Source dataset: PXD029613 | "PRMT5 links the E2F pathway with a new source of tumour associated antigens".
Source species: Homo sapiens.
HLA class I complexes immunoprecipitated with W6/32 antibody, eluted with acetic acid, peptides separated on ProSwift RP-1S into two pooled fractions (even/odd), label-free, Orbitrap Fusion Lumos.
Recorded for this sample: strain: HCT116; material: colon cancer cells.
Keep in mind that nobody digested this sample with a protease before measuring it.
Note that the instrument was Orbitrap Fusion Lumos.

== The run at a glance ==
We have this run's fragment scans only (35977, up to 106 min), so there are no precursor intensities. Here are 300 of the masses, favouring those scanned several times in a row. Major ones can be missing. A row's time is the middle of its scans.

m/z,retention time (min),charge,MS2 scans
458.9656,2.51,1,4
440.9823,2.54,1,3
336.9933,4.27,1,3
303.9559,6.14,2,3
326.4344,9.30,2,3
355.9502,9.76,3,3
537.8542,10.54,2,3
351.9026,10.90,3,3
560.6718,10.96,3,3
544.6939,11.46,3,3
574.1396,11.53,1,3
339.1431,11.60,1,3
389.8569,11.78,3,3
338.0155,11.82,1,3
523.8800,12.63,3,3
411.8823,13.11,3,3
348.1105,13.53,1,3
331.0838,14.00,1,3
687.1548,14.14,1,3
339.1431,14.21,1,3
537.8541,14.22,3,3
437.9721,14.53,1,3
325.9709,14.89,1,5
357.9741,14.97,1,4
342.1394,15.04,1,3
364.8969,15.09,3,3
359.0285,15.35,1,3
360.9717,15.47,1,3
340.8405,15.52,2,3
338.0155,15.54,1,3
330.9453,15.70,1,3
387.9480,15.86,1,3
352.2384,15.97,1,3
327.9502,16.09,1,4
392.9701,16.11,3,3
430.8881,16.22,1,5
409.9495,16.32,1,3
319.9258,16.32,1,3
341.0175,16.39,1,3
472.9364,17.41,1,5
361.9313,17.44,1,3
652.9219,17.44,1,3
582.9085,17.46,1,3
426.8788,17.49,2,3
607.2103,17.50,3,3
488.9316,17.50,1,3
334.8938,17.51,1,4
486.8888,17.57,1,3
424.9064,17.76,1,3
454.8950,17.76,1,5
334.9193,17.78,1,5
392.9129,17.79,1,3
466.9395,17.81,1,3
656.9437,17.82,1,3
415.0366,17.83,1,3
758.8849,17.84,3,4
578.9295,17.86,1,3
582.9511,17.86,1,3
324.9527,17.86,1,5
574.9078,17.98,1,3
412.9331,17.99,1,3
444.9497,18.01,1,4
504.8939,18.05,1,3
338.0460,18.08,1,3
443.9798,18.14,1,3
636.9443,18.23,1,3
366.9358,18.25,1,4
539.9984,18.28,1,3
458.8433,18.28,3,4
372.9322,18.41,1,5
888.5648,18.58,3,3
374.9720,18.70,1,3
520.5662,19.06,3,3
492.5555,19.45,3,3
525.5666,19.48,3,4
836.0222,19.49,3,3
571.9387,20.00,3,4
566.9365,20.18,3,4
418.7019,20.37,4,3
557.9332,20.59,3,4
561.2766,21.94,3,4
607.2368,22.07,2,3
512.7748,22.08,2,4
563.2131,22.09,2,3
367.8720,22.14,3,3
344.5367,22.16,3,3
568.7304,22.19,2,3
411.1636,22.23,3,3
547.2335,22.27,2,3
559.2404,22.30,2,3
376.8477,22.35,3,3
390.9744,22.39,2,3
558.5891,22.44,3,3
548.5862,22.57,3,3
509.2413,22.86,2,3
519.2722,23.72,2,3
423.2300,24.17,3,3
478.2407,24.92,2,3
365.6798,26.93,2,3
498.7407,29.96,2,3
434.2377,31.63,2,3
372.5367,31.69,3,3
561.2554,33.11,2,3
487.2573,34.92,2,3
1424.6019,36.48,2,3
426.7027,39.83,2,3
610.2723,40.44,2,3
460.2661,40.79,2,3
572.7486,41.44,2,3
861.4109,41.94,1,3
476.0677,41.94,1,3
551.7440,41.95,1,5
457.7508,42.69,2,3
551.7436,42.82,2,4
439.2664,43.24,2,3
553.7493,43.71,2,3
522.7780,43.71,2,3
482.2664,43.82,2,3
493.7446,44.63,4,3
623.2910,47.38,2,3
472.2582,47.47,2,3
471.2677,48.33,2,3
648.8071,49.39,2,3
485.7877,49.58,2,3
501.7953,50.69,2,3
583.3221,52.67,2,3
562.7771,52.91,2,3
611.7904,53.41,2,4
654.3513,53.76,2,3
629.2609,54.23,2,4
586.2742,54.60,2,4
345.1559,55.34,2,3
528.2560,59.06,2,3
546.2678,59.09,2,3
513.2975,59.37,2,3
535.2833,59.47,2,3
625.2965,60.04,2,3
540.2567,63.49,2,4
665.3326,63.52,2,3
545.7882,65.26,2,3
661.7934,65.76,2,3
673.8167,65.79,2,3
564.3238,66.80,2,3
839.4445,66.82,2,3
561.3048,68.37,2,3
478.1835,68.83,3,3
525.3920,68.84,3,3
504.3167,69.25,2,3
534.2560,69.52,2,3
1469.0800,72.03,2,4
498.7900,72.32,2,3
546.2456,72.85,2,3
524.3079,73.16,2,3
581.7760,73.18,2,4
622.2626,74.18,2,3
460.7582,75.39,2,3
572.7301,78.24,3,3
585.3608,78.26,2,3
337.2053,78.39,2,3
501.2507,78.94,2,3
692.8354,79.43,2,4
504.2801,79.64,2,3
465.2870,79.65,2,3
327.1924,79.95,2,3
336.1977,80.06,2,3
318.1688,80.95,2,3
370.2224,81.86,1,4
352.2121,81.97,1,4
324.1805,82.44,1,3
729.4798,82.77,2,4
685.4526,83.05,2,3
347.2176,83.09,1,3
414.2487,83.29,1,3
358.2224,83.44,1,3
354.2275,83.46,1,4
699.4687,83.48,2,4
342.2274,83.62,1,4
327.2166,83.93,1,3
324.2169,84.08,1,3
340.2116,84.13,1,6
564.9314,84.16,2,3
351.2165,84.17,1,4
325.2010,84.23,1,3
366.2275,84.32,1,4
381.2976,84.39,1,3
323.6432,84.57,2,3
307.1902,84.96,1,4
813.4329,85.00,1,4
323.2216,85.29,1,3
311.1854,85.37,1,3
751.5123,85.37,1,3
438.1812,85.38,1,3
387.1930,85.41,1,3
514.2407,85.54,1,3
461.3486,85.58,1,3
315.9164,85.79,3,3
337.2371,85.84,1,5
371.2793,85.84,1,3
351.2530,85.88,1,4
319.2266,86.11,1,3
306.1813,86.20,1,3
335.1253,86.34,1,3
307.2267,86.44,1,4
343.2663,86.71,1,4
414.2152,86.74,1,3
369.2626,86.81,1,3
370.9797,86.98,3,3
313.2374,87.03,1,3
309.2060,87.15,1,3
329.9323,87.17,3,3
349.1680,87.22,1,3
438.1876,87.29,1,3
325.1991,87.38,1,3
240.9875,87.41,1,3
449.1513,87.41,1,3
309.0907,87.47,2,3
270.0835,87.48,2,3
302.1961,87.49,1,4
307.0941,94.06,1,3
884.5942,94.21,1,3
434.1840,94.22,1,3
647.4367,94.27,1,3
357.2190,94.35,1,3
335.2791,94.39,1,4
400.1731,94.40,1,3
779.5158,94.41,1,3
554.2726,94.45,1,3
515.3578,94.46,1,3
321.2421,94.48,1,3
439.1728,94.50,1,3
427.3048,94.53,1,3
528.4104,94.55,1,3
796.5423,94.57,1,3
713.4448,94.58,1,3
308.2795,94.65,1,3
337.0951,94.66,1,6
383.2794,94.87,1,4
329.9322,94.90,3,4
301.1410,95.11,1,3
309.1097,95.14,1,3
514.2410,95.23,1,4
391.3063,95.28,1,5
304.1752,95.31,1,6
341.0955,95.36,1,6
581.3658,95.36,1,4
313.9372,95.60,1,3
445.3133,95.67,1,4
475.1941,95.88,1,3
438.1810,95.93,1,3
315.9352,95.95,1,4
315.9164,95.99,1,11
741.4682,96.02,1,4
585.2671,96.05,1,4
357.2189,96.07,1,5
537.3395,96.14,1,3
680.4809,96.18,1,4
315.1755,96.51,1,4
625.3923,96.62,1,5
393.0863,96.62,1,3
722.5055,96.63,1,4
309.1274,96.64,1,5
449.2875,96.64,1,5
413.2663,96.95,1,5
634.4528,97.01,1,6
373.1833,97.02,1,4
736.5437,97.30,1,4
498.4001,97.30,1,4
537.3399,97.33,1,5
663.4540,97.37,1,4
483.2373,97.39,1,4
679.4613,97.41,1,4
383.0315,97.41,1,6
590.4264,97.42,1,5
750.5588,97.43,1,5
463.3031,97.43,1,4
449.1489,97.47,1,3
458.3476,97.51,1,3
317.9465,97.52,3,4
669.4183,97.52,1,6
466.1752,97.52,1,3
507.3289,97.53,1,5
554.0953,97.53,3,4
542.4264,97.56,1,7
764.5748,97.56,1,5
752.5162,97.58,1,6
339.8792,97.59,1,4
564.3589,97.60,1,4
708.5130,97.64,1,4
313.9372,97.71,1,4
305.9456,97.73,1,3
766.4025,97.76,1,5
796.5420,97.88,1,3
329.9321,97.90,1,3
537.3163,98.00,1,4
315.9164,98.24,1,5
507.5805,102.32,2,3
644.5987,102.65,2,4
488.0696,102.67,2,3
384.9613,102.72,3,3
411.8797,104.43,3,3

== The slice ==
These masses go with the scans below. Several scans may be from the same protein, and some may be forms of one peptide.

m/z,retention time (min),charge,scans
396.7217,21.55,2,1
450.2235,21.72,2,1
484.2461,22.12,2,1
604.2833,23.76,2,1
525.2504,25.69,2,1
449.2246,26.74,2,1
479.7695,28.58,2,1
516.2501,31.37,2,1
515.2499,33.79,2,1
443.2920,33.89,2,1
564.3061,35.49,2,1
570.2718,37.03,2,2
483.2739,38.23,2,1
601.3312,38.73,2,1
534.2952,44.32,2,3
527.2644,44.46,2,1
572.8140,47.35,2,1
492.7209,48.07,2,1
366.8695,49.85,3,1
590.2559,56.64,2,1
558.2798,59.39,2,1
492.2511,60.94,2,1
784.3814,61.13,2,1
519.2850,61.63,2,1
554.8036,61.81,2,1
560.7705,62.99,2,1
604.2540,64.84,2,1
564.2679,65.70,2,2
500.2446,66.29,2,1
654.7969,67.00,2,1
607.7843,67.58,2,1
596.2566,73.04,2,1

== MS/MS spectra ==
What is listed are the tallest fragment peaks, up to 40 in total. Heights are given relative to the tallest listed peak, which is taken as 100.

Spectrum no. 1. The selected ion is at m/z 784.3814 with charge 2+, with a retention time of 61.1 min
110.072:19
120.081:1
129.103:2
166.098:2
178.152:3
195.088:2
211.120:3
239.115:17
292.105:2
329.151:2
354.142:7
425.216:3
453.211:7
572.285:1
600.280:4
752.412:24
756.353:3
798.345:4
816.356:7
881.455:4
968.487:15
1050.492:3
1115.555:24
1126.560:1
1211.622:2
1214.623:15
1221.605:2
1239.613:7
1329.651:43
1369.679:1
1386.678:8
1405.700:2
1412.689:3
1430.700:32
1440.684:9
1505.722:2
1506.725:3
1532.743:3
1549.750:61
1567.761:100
Fragment matches:
  329.15 y(2) +FY
  752.41 y(6)
  881.46 y(7) +E
  968.49 y(8) +S
  1115.56 y(9) +F
  1214.62 y(10) +V
  1329.65 y(11) +D
  1430.70 y(12) +T
  239.12 b(2) +HT
  354.14 b(3) +D
  453.21 b(4) +V
  600.28 b(5) +F
  816.36 b(7) +SE
  1239.61 b(11)
  1386.68 b(12) +F
  1412.69 y(12)-18
  798.35 b(7)-18
  1221.61 b(11)-18
  211.12 a(2)
  425.22 a(4)
  572.29 a(5)
  1211.62 a(11)
  1567.76 precursor
  110.07 imm(H)
  120.08 imm(F)
Peptide matches:
  HTDVFSEPRAVFY	firm

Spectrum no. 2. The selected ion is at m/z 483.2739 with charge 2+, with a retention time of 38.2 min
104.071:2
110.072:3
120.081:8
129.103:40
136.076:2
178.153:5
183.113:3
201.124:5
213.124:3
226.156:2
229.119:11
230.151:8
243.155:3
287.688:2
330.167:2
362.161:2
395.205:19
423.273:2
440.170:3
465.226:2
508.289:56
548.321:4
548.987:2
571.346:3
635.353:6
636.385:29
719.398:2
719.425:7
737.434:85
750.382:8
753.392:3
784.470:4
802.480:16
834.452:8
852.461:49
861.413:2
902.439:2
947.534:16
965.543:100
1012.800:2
Fragment matches:
  395.21 y(3) +GRY
  508.29 y(4) +I
  636.39 y(5) +K
  737.43 y(6) +T
  852.46 y(7) +D
  229.12 b(2) +LD
  330.17 b(3) +T
  571.35 b(5) +KI
  784.47 b(7) +GR
  719.43 y(6)-18
  834.45 y(7)-18
  201.12 a(2)
  965.54 precursor
  230.15 int TK
  136.08 imm(Y)
Peptide matches:
  LDTKIGRY	firm

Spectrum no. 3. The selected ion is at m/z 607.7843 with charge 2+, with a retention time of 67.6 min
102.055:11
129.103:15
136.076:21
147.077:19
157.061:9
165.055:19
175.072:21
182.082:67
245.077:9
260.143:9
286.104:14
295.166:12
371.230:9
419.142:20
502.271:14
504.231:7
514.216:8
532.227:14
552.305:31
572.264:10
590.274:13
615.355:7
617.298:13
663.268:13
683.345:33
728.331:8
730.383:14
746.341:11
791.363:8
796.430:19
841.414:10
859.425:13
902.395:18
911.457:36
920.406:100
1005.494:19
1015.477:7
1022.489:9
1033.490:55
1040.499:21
Fragment matches:
  182.08 y(1) +Y
  295.17 y(2) +L
  552.31 y(4) +KE
  683.35 y(5) +M
  796.43 y(6) +L
  911.46 y(7) +D
  1040.50 y(8) +E
  175.07 b(2) +SS
  419.14 b(4) +ED
  532.23 b(5) +L
  663.27 b(6) +M
  791.36 b(7) +K
  920.41 b(8) +E
  1033.49 b(9) +L
  1022.49 y(8)-18
  157.06 b(2)-18
  286.10 b(3)-18
  514.22 b(5)-18
  902.40 b(8)-18
  1015.48 b(9)-18
  147.08 a(2)
  504.23 a(5)
  1005.49 a(9)
  245.08 int ED
  260.14 int MK
  371.23 int KEL
  502.27 int LMKE
  102.06 imm(E)
  136.08 imm(Y)
Peptide matches:
  SSEDLMKELY	firm

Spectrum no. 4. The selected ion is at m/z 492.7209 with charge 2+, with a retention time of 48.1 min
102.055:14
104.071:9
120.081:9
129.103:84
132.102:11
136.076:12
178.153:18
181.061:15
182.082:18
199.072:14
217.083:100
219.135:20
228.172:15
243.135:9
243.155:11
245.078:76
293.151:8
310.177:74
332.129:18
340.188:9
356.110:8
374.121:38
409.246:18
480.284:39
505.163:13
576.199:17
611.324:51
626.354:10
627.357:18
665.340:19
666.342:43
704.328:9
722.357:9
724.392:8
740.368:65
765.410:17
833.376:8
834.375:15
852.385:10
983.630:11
Fragment matches:
  182.08 y(1) +Y
  310.18 y(2) +K
  409.25 y(3) +V
  480.28 y(4) +A
  611.32 y(5) +M
  740.37 y(6) +E
  245.08 b(2) +DE
  374.12 b(3) +E
  505.16 b(4) +M
  576.20 b(5) +A
  293.15 y(2)-17
  722.36 y(6)-18
  852.39 y(7)-17
  356.11 b(3)-18
  217.08 a(2)
  228.17 int VK
  332.13 int EMA
  102.06 imm(E)
  136.08 imm(Y)
Peptide matches:
  DEEMAVKY	firm

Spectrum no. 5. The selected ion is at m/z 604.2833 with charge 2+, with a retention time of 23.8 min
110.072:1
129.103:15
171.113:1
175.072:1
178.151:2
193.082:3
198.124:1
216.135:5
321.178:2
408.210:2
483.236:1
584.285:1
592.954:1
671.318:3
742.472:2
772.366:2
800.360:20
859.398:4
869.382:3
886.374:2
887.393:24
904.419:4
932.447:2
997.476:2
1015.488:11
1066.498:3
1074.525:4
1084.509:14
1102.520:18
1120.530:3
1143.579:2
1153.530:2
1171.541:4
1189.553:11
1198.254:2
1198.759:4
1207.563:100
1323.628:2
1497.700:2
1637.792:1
Fragment matches:
  193.08 y(2) +SS
  321.18 y(3) +K
  408.21 y(4) +S
  483.24 b(3) +RYY
  584.29 b(4) +T
  671.32 b(5) +S
  800.36 b(6) +E
  887.39 b(7) +S
  1015.49 b(8) +K
  1102.52 b(9) +S
  175.07 y(2)-18
  869.38 b(7)-18
  997.48 b(8)-18
  1084.51 b(9)-18
  772.37 a(6)
  859.40 a(7)
  1074.53 a(9)
  1207.56 precursor
Peptide matches:
  RYYTSESKSS	firm

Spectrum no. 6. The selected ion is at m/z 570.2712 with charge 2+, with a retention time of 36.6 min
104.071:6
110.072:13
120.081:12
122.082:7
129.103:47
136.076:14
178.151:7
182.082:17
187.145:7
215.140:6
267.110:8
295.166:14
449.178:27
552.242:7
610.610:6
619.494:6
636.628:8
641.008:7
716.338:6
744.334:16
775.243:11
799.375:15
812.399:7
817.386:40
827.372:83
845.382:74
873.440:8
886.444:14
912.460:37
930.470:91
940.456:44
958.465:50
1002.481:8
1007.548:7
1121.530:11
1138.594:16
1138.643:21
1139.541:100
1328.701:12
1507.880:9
Fragment matches:
  182.08 y(1) +Y
  295.17 y(2) +I
  873.44 y(7)
  1002.48 y(8) +E
  267.11 b(2) +HE
  744.33 b(6)
  845.38 b(7) +T
  958.47 b(8) +I
  827.37 b(7)-18
  940.46 b(8)-18
  716.34 a(6)
  817.39 a(7)
  930.47 a(8)
  1139.54 precursor
  110.07 imm(H)
  136.08 imm(Y)
Peptide matches:
  HEKEGYTIY	firm

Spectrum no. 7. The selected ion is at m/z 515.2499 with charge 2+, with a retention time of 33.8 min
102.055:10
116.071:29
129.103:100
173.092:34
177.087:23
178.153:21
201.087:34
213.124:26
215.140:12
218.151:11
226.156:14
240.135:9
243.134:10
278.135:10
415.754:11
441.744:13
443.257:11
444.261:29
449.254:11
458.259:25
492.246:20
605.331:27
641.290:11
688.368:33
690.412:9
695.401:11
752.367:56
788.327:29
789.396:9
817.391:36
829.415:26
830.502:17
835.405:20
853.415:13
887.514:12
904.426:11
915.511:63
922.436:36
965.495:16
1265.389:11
Fragment matches:
  177.09 y(2) +SA
  278.14 y(3) +T
  829.42 y(7)
  201.09 b(2) +AE
  492.25 b(4) +KY
  605.33 b(5) +I
  752.37 b(6) +M[Oxidation]
  853.42 b(7) +T
  688.37 b(6)-64
  835.41 b(7)-18
  922.44 b(8)-18
  173.09 a(2)
  102.06 imm(E)
Peptide matches:
  AEKYIM[Oxidation]TSA	firm

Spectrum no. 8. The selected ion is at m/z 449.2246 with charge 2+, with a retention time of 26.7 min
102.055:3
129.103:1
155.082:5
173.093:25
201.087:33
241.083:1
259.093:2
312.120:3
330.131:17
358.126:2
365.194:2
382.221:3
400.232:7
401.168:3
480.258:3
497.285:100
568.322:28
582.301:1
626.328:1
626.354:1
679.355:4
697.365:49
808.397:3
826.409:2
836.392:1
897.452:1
Fragment matches:
  400.23 y(4)
  497.29 y(5) +P
  568.32 y(6) +A
  697.37 y(7) +E
  826.41 y(8) +E
  201.09 b(2) +AE
  330.13 b(3) +E
  401.17 b(4) +A
  382.22 y(4)-18
  480.26 y(5)-17
  679.36 y(7)-18
  808.40 y(8)-18
  312.12 b(3)-18
  173.09 a(2)
  155.08 int PG
  241.08 int EE-18
  259.09 int EE
  102.06 imm(E)
Peptide matches:
  AEEAPGARP	firm

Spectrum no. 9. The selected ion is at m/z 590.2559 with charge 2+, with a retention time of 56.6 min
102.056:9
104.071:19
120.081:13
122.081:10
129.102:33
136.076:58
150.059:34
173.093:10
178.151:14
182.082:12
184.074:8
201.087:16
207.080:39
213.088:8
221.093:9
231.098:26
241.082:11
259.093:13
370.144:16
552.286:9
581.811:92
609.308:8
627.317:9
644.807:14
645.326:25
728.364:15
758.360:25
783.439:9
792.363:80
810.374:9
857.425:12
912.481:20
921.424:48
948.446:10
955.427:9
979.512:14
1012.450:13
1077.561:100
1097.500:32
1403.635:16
Fragment matches:
  150.06 y(1) +M
  207.08 y(2) +G
  370.14 y(3) +Y
  758.36 y(6) +KLM[Oxidation]
  921.42 y(7) +Y
  259.09 b(2) +EE
  810.37 b(6)
  857.43 y(7)-64
  241.08 b(2)-18
  645.33 b(5)-18
  792.36 b(6)-18
  955.43 b(7)-18
  1012.45 b(8)-18
  102.06 a(1)
  231.10 a(2)
  221.09 int YG
  552.29 int YKLM[Oxidation]
  136.08 imm(Y)
Peptide matches:
  EEYKLM[Oxidation]YGM	firm

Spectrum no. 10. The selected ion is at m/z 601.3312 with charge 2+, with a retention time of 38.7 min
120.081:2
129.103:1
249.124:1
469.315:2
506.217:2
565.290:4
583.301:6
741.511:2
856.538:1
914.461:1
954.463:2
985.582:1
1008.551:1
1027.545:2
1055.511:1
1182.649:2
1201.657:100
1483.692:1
Fragment matches:
  741.51 y(6)
  856.54 y(7) +D
  985.58 y(8) +E
  914.46 b(8)
  1027.55 b(9) +I
  469.32 y(4)-17
  1201.66 precursor
Peptide matches:
  SEEDRVVVIR	good

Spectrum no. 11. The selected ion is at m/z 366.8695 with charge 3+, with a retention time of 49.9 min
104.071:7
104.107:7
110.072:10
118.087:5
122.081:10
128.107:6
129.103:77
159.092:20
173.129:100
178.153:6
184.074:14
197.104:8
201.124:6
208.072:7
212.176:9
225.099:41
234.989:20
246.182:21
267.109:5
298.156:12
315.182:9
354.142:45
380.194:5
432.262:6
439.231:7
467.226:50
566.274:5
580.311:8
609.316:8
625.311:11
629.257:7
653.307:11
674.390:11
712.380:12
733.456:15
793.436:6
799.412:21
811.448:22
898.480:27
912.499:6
Fragment matches:
  118.09 y(1) +V
  246.18 y(2) +K
  432.26 y(3) +W
  674.39 y(5) +EL
  811.45 y(6) +H
  898.48 y(7) +S
  201.12 b(2) +SL
  793.44 y(6)-18
  173.13 a(2)
  354.14 int SHE
  380.19 int HEL
  467.23 int LSHE
  566.27 int HELW
  110.07 imm(H)
  159.09 imm(W)
Peptide matches:
  SLSHELWKV	firm

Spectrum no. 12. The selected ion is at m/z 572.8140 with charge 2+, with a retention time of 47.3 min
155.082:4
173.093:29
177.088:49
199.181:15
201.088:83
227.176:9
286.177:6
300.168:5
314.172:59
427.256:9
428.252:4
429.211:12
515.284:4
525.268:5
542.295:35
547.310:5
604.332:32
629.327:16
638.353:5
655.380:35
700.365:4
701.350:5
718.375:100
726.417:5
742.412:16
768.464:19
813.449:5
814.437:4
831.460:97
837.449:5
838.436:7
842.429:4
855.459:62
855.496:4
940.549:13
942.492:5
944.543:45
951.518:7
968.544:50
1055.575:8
Fragment matches:
  177.09 y(2) +SA
  547.31 y(5) +KEI
  604.33 y(6) +G
  718.38 y(7) +N
  831.46 y(8) +L
  944.54 y(9) +I
  201.09 b(2) +AE
  314.17 b(3) +I
  427.26 b(4) +L
  726.42 b(7) +NGK
  855.46 b(8) +E
  968.54 b(9) +I
  1055.58 b(10) +S
  700.37 y(7)-18
  701.35 y(7)-17
  813.45 y(8)-18
  814.44 y(8)-17
  837.45 b(8)-18
  838.44 b(8)-17
  951.52 b(9)-17
  173.09 a(2)
  286.18 a(3)
  940.55 a(9)
  199.18 int IL-28
  227.18 int IL
  300.17 int NGK
  428.25 int GKEI
  429.21 int NGKE
Peptide matches:
  AEILNGKEISA	firm

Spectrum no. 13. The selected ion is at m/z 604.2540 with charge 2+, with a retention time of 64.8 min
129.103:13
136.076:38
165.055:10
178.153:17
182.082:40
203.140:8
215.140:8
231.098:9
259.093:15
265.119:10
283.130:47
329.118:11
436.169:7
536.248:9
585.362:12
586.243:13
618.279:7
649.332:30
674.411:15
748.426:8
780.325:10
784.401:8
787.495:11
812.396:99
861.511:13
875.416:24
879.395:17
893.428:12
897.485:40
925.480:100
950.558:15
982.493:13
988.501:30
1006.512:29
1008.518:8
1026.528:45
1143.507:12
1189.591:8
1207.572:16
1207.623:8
Fragment matches:
  182.08 y(1) +Y
  329.12 y(2) +M[Oxidation]
  780.33 b(6)
  879.40 b(7) +V
  265.12 y(2)-64
  136.08 imm(Y)
Peptide matches:
  DEKFMEVM[Oxidation]Y	good

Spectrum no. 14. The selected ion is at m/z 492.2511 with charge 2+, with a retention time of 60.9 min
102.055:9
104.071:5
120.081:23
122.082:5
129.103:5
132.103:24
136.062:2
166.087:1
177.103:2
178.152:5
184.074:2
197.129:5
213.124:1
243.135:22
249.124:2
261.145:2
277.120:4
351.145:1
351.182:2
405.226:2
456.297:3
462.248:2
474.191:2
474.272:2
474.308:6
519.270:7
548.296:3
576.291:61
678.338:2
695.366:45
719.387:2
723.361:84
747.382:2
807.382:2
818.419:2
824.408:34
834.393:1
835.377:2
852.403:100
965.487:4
Fragment matches:
  132.10 y(1) +L
  261.15 y(2) +E
  405.23 b(3) +RTF
  462.25 b(4) +G
  519.27 b(5) +G
  576.29 b(6) +G
  723.36 b(7) +F
  852.40 b(8) +E
  243.14 y(2)-18
  834.39 b(8)-18
  835.38 b(8)-17
  548.30 a(6)
  695.37 a(7)
  824.41 a(8)
  249.12 int TF
  277.12 int FE
  102.06 imm(E)
  120.08 imm(F)
Peptide matches:
  RTFGGGFEL	firm

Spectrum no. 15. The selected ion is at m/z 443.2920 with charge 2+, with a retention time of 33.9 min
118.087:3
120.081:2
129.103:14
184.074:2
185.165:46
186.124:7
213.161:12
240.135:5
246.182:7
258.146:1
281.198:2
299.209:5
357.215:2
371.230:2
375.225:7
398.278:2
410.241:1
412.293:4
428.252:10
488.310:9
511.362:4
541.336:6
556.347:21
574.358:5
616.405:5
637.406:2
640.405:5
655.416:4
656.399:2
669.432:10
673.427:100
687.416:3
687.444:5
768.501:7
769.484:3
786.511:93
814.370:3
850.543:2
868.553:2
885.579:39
Fragment matches:
  118.09 y(1) +V
  246.18 y(2) +K
  375.23 y(3) +E
  488.31 y(4) +I
  616.41 y(5) +K
  673.43 y(6) +G
  786.51 y(7) +L
  213.16 b(2) +VL
  398.28 b(4) +GK
  511.36 b(5) +I
  640.41 b(6) +E
  768.50 b(7) +K
  357.22 y(3)-18
  655.42 y(6)-18
  656.40 y(6)-17
  769.48 y(7)-17
  185.17 a(2)
  885.58 precursor
  186.12 int GK
  240.14 int EK-18
  258.15 int EK
  299.21 int LGK
  371.23 int KIE
  412.29 int LGKI
  428.25 int GKIE
Peptide matches:
  VLGKIEKV	firm

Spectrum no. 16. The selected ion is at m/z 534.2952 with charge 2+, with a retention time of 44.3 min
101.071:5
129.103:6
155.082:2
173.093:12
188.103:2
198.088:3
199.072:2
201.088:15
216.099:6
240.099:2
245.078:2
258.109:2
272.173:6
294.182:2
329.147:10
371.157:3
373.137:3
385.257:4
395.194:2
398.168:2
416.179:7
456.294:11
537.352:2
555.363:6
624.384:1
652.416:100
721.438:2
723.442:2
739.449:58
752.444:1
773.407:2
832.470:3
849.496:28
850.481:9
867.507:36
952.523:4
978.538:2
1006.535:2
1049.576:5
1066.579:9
Fragment matches:
  272.17 y(2) +RP
  385.26 y(3) +I
  555.36 y(5) +LG
  652.42 y(6) +P
  739.45 y(7) +S
  329.15 b(3) +QAE
  416.18 b(4) +S
  952.52 b(9)
  721.44 y(7)-18
  850.48 y(8)-18
  398.17 b(4)-18
  101.07 a(1)
  173.09 int AE-28
  201.09 int AE
  537.35 int PLGIR
Peptide matches:
  QAESPLGIRP	firm

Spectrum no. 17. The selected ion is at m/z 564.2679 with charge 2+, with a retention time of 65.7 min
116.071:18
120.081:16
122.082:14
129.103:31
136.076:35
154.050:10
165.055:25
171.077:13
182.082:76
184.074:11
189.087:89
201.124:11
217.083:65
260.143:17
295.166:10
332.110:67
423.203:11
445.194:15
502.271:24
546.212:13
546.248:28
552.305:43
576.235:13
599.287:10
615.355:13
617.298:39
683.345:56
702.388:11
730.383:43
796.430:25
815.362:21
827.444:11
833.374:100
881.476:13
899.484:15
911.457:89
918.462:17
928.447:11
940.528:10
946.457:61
Relative to scan 3, the neutral mass is about 87.03 Da lighter. Recurring here: scan 3's y(1), y(2), y(4), y(5), y(6) and y(7). Shifted by that mass: scan 3's b(4) to 332.11 (b(3) here), b(5) to 445.19 (b(4) here), b(6) to 576.24 (b(5) here), b(8) to 833.37 (b(7) here), b(9) to 946.46 (b(8) here).
Fragment matches:
  182.08 y(1) +Y
  295.17 y(2) +L
  552.31 y(4) +KE
  683.35 y(5) +M
  796.43 y(6) +L
  911.46 y(7) +D
  217.08 b(2) +SE
  332.11 b(3) +D
  445.19 b(4) +L
  576.24 b(5) +M
  833.37 b(7) +KE
  946.46 b(8) +L
  815.36 b(7)-18
  928.45 b(8)-18
  189.09 a(2)
  918.46 a(8)
  260.14 int MK
  502.27 int LMKE
  136.08 imm(Y)
Peptide matches:
  SEDLMKELY	firm

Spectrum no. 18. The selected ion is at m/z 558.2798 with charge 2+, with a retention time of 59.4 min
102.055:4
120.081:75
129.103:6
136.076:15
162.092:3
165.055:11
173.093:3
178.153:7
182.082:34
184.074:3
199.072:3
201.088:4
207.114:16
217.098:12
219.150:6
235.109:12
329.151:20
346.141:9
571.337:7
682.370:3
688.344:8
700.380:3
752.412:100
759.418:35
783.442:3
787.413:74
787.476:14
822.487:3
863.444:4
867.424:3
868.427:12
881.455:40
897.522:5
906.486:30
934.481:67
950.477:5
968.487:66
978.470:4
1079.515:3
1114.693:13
Against scan 1, the neutral mass is about 452.20 Da lighter. Shared peaks include scan 1's y(2), y(6), y(7) and y(8). Moved by the same mass: that scan's b(11) to 787.41 (b(7) here), b(12) to 934.48 (b(8) here).
Fragment matches:
  182.08 y(1) +Y
  329.15 y(2) +F
  752.41 y(6)
  881.46 y(7) +E
  968.49 y(8) +S
  235.11 b(2) +FS
  688.34 b(6)
  787.41 b(7) +V
  934.48 b(8) +F
  863.44 y(7)-18
  950.48 y(8)-18
  217.10 b(2)-18
  346.14 b(3)-18
  207.11 a(2)
  759.42 a(7)
  906.49 a(8)
  571.34 int PRAVF
  102.06 imm(E)
  120.08 imm(F)
  136.08 imm(Y)
Peptide matches:
  FSEPRAVFY	firm

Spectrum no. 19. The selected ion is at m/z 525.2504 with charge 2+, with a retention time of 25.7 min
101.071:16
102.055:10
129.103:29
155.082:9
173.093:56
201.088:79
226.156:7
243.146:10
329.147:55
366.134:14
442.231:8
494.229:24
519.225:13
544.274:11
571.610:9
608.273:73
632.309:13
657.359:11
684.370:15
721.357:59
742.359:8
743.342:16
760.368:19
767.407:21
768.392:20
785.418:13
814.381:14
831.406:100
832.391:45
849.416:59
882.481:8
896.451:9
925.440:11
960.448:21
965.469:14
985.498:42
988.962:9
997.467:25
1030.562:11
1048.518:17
Fragment matches:
  366.13 y(3) +M[Oxidation]EA
  494.23 y(4) +K
  608.27 y(5) +N
  721.36 y(6) +I
  849.42 y(7) +Q
  201.09 b(2) +AE
  329.15 b(3) +Q
  442.23 b(4) +I
  684.37 b(6) +NK
  831.41 b(7) +M[Oxidation]
  960.45 b(8) +E
  544.27 y(5)-64
  657.36 y(6)-64
  785.42 y(7)-64
  832.39 y(7)-17
  767.41 b(7)-64
  814.38 b(7)-17
  896.45 b(8)-64
  173.09 a(2)
  243.15 int NK
  519.23 int NKM[Oxidation]E
  101.07 imm(Q)
  102.06 imm(E)
Peptide matches:
  AEQINKM[Oxidation]EA	firm

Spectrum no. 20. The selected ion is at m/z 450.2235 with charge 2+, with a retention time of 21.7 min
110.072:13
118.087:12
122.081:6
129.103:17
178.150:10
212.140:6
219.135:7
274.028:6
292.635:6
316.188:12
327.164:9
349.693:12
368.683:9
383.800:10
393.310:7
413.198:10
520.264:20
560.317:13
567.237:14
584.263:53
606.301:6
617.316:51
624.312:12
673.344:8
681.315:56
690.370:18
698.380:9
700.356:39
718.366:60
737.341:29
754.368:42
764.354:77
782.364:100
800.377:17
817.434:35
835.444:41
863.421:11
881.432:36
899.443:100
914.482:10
Fragment matches:
  118.09 y(1) +V
  219.14 y(2) +T
  316.19 y(3) +P
  624.31 y(7)
  413.20 b(3) +KM[Oxidation]H
  584.26 b(6) +GGG
  292.64 b(6)^2+
  681.32 b(7) +P
  782.36 b(8) +T
  606.30 y(7)-18
  212.14 b(2)-64
  520.26 b(6)-64
  567.24 b(6)-17
  617.32 b(7)-64
  718.37 b(8)-64
  764.35 b(8)-18
  754.37 a(8)
  899.44 precursor
  110.07 imm(H)
Peptide matches:
  KM[Oxidation]HGGGPTV	firm

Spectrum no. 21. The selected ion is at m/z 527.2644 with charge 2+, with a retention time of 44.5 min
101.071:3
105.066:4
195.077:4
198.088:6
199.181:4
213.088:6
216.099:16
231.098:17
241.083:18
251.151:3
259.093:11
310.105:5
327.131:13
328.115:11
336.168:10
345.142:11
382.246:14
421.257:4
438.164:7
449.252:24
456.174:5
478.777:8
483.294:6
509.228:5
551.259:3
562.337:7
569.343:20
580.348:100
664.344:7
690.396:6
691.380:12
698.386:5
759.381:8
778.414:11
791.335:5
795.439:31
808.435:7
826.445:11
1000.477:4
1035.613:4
Fragment matches:
  382.25 y(3) +HLI
  483.29 y(4) +T
  580.35 y(5) +P
  795.44 y(7) +SQ
  259.09 b(2) +EE
  562.34 y(5)-18
  690.40 y(6)-18
  691.38 y(6)-17
  778.41 y(7)-17
  241.08 b(2)-18
  328.12 b(3)-18
  456.17 b(4)-18
  791.34 b(7)-18
  231.10 a(2)
  198.09 int SQ-18
  216.10 int SQ
  251.15 int HL
  327.13 int ESQ-18
  336.17 int PTH
  345.14 int ESQ
  449.25 int PTHL
  101.07 imm(Q)
Peptide matches:
  EESQPTHLI	firm

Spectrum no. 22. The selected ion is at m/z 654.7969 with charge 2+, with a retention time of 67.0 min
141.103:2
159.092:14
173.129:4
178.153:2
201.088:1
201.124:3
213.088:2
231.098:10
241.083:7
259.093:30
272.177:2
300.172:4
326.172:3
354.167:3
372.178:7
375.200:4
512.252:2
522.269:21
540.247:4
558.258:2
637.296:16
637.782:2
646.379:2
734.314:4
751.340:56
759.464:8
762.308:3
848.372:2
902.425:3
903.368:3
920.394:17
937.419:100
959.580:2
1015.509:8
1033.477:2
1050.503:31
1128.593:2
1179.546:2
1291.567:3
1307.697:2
Fragment matches:
  375.20 y(3) +REA
  522.27 y(4) +F
  637.30 y(5) +D
  751.34 y(6) +N
  937.42 y(7) +W
  1050.50 y(8) +I
  1179.55 y(9) +E
  259.09 b(2) +EE
  372.18 b(3) +I
  558.26 b(4) +W
  201.09 y(2)-18
  734.31 y(6)-17
  920.39 y(7)-17
  1033.48 y(8)-17
  241.08 b(2)-18
  354.17 b(3)-18
  540.25 b(4)-18
  231.10 a(2)
  272.18 int IW-28
  300.17 int IW
  159.09 imm(W)
Peptide matches:
  EEIWNDFREA	firm

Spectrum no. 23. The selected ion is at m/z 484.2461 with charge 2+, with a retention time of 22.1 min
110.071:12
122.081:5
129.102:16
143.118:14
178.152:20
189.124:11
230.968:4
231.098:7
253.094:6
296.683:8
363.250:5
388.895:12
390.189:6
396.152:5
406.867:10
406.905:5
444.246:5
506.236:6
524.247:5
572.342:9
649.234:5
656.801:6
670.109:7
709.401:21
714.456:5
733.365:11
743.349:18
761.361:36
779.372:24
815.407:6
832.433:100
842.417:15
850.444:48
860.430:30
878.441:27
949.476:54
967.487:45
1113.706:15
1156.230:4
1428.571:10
Fragment matches:
  189.12 y(2) +VA
  444.25 y(5) +PSA
  572.34 y(6) +K
  709.40 y(7) +H
  396.15 b(3) +EEH
  524.25 b(4) +K
  779.37 b(7) +PSA
  390.19 b(7)^2+
  878.44 b(8) +V
  506.24 b(4)-18
  761.36 b(7)-18
  860.43 b(8)-18
  231.10 a(2)
  850.44 a(8)
  967.49 precursor
  110.07 imm(H)
Peptide matches:
  EEHKPSAVA	firm

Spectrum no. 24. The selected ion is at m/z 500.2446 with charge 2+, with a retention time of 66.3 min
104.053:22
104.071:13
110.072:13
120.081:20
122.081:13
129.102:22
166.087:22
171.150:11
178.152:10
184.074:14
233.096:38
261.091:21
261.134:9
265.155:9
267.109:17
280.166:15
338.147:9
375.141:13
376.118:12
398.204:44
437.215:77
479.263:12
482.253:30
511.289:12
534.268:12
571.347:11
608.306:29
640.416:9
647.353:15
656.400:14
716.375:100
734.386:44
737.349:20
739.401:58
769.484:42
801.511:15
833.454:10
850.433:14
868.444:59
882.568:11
Fragment matches:
  398.20 y(3) +HEI
  511.29 y(4) +I
  739.40 y(6) +DL
  868.44 y(7) +E
  261.09 b(2) +ME
  376.12 b(3) +D
  850.43 y(7)-18
  233.10 a(2)
  479.26 int DLIH
  104.05 imm(M)
  110.07 imm(H)
Peptide matches:
  MEDLIHEI	firm
Probable second peptide in the scan: HEAVPLSVF, charge 2, m/z 499.77; its peaks: y(1) 166.09, y(2) 265.16, b(2) 267.11, b(3) 338.15, b(4) 437.22, b(5) 534.27, b(6) 647.35, b(7) 734.39, b(8) 833.45

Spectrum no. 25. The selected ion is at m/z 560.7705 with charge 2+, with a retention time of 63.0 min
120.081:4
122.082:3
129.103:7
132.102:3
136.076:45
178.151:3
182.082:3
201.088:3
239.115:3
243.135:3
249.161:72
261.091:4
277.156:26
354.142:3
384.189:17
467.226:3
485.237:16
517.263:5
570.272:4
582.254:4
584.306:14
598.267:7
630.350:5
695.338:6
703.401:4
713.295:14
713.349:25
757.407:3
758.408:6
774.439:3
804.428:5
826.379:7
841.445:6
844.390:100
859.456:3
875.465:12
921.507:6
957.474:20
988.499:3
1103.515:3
Fragment matches:
  132.10 y(1) +L
  384.19 y(3) +HD
  485.24 y(4) +T
  584.31 y(5) +V
  713.35 y(6) +E
  844.39 y(7) +M
  957.47 y(8) +L
  277.16 b(2) +YL
  467.23 y(4)-18
  695.34 y(6)-18
  826.38 y(7)-18
  249.16 a(2)
  239.12 int TH
  261.09 int ME
  354.14 int THD
  136.08 imm(Y)
Peptide matches:
  YLMEVTHDL	firm

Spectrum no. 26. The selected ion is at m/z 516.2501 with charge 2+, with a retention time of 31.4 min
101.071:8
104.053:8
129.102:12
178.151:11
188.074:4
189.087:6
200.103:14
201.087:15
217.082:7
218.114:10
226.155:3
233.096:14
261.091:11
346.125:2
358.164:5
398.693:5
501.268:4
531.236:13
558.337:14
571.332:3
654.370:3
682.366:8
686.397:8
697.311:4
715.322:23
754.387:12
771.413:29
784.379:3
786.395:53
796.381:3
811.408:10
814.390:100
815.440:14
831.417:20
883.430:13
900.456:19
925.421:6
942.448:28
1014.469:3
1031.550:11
Fragment matches:
  218.11 y(2) +QA
  501.27 y(5) +PSV
  771.41 y(7) +NR
  900.46 y(8) +E
  261.09 b(2) +ME
  531.24 b(4) +NR
  715.32 b(6) +PS
  358.16 b(6)^2+
  814.39 b(7) +V
  942.45 b(8) +Q
  200.10 y(2)-18
  201.09 y(2)-17
  754.39 y(7)-17
  883.43 y(8)-17
  697.31 b(6)-18
  796.38 b(7)-18
  398.69 b(7)-18^2+
  925.42 b(8)-17
  233.10 a(2)
  786.40 a(7)
  101.07 imm(Q)
  104.05 imm(M)
Peptide matches:
  MENRPSVQA	firm

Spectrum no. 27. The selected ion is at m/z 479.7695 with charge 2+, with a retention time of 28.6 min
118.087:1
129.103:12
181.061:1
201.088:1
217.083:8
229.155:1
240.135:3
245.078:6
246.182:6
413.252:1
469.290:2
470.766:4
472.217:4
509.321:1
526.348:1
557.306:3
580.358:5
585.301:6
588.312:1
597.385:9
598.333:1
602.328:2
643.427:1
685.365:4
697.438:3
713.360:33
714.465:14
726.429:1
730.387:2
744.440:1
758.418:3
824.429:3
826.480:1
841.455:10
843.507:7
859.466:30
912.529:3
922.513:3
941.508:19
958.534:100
Fragment matches:
  118.09 y(1) +V
  246.18 y(2) +K
  643.43 y(5) +RIQ
  714.47 y(6) +A
  843.51 y(7) +E
  245.08 b(2) +DE
  472.22 b(4) +AR
  585.30 b(5) +I
  713.36 b(6) +Q
  841.46 b(7) +K
  229.16 y(2)-17
  697.44 y(6)-17
  826.48 y(7)-17
  413.25 y(7)-18^2+
  824.43 b(7)-17
  217.08 a(2)
  557.31 a(5)
  685.37 a(6)
  470.77 precursor-18^2+
  958.53 precursor
  469.29 int ARIQ
  526.35 int RIQK
Peptide matches:
  DEARIQKV	firm

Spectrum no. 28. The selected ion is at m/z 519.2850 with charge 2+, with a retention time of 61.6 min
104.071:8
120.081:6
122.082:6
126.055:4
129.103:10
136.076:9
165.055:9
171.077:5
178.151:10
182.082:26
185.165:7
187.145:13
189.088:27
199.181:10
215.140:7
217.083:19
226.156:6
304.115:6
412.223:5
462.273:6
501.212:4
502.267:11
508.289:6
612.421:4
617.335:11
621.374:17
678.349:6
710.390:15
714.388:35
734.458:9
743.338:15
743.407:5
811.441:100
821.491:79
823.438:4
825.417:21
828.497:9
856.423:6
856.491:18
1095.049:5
Fragment matches:
  182.08 y(1) +Y
  508.29 y(4) +RGI
  621.37 y(5) +L
  734.46 y(6) +L
  821.49 y(7) +S
  217.08 b(2) +SE
  304.12 b(3) +S
  743.41 b(7)
  856.49 b(8) +I
  189.09 a(2)
  828.50 a(8)
  136.08 imm(Y)
Peptide matches:
  SESLLRGIY	firm

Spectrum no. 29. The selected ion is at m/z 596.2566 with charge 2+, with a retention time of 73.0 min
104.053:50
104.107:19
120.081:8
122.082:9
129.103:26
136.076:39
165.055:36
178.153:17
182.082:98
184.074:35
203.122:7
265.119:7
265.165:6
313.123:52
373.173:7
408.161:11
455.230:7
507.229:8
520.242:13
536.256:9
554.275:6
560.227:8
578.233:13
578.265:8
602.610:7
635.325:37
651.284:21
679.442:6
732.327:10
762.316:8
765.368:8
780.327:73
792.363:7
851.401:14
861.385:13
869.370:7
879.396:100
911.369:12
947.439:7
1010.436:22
Compared with scan 13, this peptide measures about 15.99 Da lighter. Recurring here: scan 13's b(6), b(7) and y(1). Moved by the same mass: that scan's y(2) to 313.12.
Fragment matches:
  182.08 y(1) +Y
  313.12 y(2) +M
  947.44 y(7)
  373.17 b(3) +DEK
  520.24 b(4) +F
  651.28 b(5) +M
  780.33 b(6) +E
  879.40 b(7) +V
  1010.44 b(8) +M
  762.32 b(6)-18
  861.39 b(7)-18
  851.40 a(7)
  408.16 int FME
  507.23 int FMEV
  536.26 int EKFM
  104.05 imm(M)
  120.08 imm(F)
  136.08 imm(Y)
Peptide matches:
  DEKFMEVMY	firm

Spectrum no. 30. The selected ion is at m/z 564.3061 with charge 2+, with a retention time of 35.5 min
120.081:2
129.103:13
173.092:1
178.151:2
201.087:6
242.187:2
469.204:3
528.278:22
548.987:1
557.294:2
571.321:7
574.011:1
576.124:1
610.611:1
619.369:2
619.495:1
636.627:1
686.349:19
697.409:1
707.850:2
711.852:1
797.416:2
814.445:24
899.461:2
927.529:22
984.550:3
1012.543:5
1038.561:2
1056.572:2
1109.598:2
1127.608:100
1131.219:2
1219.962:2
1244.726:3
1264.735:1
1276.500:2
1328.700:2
Fragment matches:
  571.32 y(5)
  686.35 y(6) +D
  814.45 y(7) +K
  927.53 y(8) +I
  1056.57 y(9) +E
  201.09 b(2) +AE
  557.29 b(5) +IKD
  899.46 b(8) +GER
  1012.54 b(9) +L
  797.42 y(7)-17
  1038.56 y(9)-18
  173.09 a(2)
  984.55 a(9)
  1127.61 precursor
Peptide matches:
  AEIKDGERLP	firm

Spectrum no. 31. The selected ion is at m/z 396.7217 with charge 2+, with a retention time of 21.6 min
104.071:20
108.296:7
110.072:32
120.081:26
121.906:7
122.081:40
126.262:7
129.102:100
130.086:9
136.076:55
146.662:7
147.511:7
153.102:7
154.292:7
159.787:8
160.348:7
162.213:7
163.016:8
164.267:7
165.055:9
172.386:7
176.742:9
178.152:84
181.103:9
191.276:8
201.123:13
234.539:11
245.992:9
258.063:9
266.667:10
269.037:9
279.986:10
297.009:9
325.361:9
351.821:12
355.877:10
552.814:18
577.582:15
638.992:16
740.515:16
Fragment matches: no assignments
Peptide matches: no peptide assigned

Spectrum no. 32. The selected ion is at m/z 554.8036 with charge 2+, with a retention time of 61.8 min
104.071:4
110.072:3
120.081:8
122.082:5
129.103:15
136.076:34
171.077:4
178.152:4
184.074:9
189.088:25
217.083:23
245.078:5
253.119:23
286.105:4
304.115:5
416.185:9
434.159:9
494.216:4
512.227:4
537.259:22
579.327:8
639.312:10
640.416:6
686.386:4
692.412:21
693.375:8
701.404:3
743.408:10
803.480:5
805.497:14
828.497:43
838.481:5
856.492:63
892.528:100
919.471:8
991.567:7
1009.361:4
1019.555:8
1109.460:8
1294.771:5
Against scan 28, this peptide measures about 71.04 Da heavier. Shared peaks include scan 28's b(2), b(3), b(7) and b(8). Moved by the same mass: that scan's y(1) to 253.12 (y(2) here), y(4) to 579.33 (y(5) here), y(5) to 692.41 (y(6) here), y(6) to 805.50 (y(7) here), y(7) to 892.53 (y(8) here).
Fragment matches:
  253.12 y(2) +YA
  579.33 y(5) +RGI
  692.41 y(6) +L
  805.50 y(7) +L
  892.53 y(8) +S
  217.08 b(2) +SE
  304.12 b(3) +S
  686.39 b(6) +LLR
  743.41 b(7) +G
  856.49 b(8) +I
  1019.56 b(9) +Y
  286.11 b(3)-18
  838.48 b(8)-18
  189.09 a(2)
  828.50 a(8)
  991.57 a(9)
  136.08 imm(Y)
Peptide matches:
  SESLLRGIYA	firm

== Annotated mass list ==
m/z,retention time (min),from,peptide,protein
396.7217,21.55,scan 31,unknown,-
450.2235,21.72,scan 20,KM[Oxidation]HGGGPTV,MTHFD1
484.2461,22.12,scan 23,EEHKPSAVA,FAT1
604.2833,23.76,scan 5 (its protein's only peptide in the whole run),RYYTSESKSS,CYB5B (rests on one peptide)
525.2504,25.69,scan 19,AEQINKM[Oxidation]EA,PNN
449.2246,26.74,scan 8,AEEAPGARP,EPPK1
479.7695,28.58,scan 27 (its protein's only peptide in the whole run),DEARIQKV,GGA3 (rests on one peptide)
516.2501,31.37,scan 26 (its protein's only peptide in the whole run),MENRPSVQA,CHTOP (rests on one peptide)
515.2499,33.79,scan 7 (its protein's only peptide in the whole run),AEKYIM[Oxidation]TSA,IFT88 (rests on one peptide)
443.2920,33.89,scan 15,VLGKIEKV,LRBA
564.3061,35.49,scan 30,AEIKDGERLP,COPB2
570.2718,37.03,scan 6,HEKEGYTIY,CLUH
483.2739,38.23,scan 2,LDTKIGRY,SMARCA5
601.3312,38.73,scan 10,SEEDRVVVIR,TXNL4A
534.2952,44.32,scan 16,QAESPLGIRP,LARS1
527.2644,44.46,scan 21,EESQPTHLI,SNX30
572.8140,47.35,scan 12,AEILNGKEISA,MTHFD1
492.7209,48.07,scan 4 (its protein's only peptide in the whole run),DEEMAVKY,MASTL (rests on one peptide)
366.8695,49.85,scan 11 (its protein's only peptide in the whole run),SLSHELWKV,TNRC6C (rests on one peptide)
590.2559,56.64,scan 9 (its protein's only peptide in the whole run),EEYKLM[Oxidation]YGM,TRAPPC1 (rests on one peptide)
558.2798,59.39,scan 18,FSEPRAVFY,PKN2
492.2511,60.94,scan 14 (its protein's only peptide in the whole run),RTFGGGFEL,FCSK (rests on one peptide)
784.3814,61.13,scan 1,HTDVFSEPRAVFY,PKN2
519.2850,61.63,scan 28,SESLLRGIY,EIF4A1
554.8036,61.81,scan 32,SESLLRGIYA,EIF4A1
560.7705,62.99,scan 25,YLMEVTHDL,LARS1
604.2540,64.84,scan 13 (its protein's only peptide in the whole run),DEKFMEVM[Oxidation]Y,ECE1 (rests on one peptide)
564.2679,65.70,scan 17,SEDLMKELY,GGA1
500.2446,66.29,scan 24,MEDLIHEI,RPL7
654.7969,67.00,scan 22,EEIWNDFREA,METAP2
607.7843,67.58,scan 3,SSEDLMKELY,GGA1
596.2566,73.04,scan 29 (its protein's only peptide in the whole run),DEKFMEVMY,ECE1 (rests on one peptide)

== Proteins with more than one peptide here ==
- Scans 1 and 18: 2 peptides of Serine/threonine-protein kinase N2 (PKN2, Q16513). These scans cover residues 750-762 of its 984 residues.
- Scans 3 and 17: 2 peptides of ADP-ribosylation factor-binding protein GGA1 (GGA1, Q9UJY5). These scans cover residues 244-253 of its 639 residues.
- Scans 12 and 20: 2 peptides of C-1-tetrahydrofolate synthase, cytoplasmic (MTHFD1, P11586). These scans cover residues 4-14 and 705-713 of its 935 residues.
- Scans 16 and 25: 2 peptides of Leucine--tRNA ligase, cytoplasmic (LARS1, Q9P2J5). These scans cover residues 618-627 and 901-909 of its 1176 residues.
- Scans 28 and 32: 2 peptides of Eukaryotic initiation factor 4A-I (EIF4A1, P60842). These scans cover residues 40-49 of its 406 residues.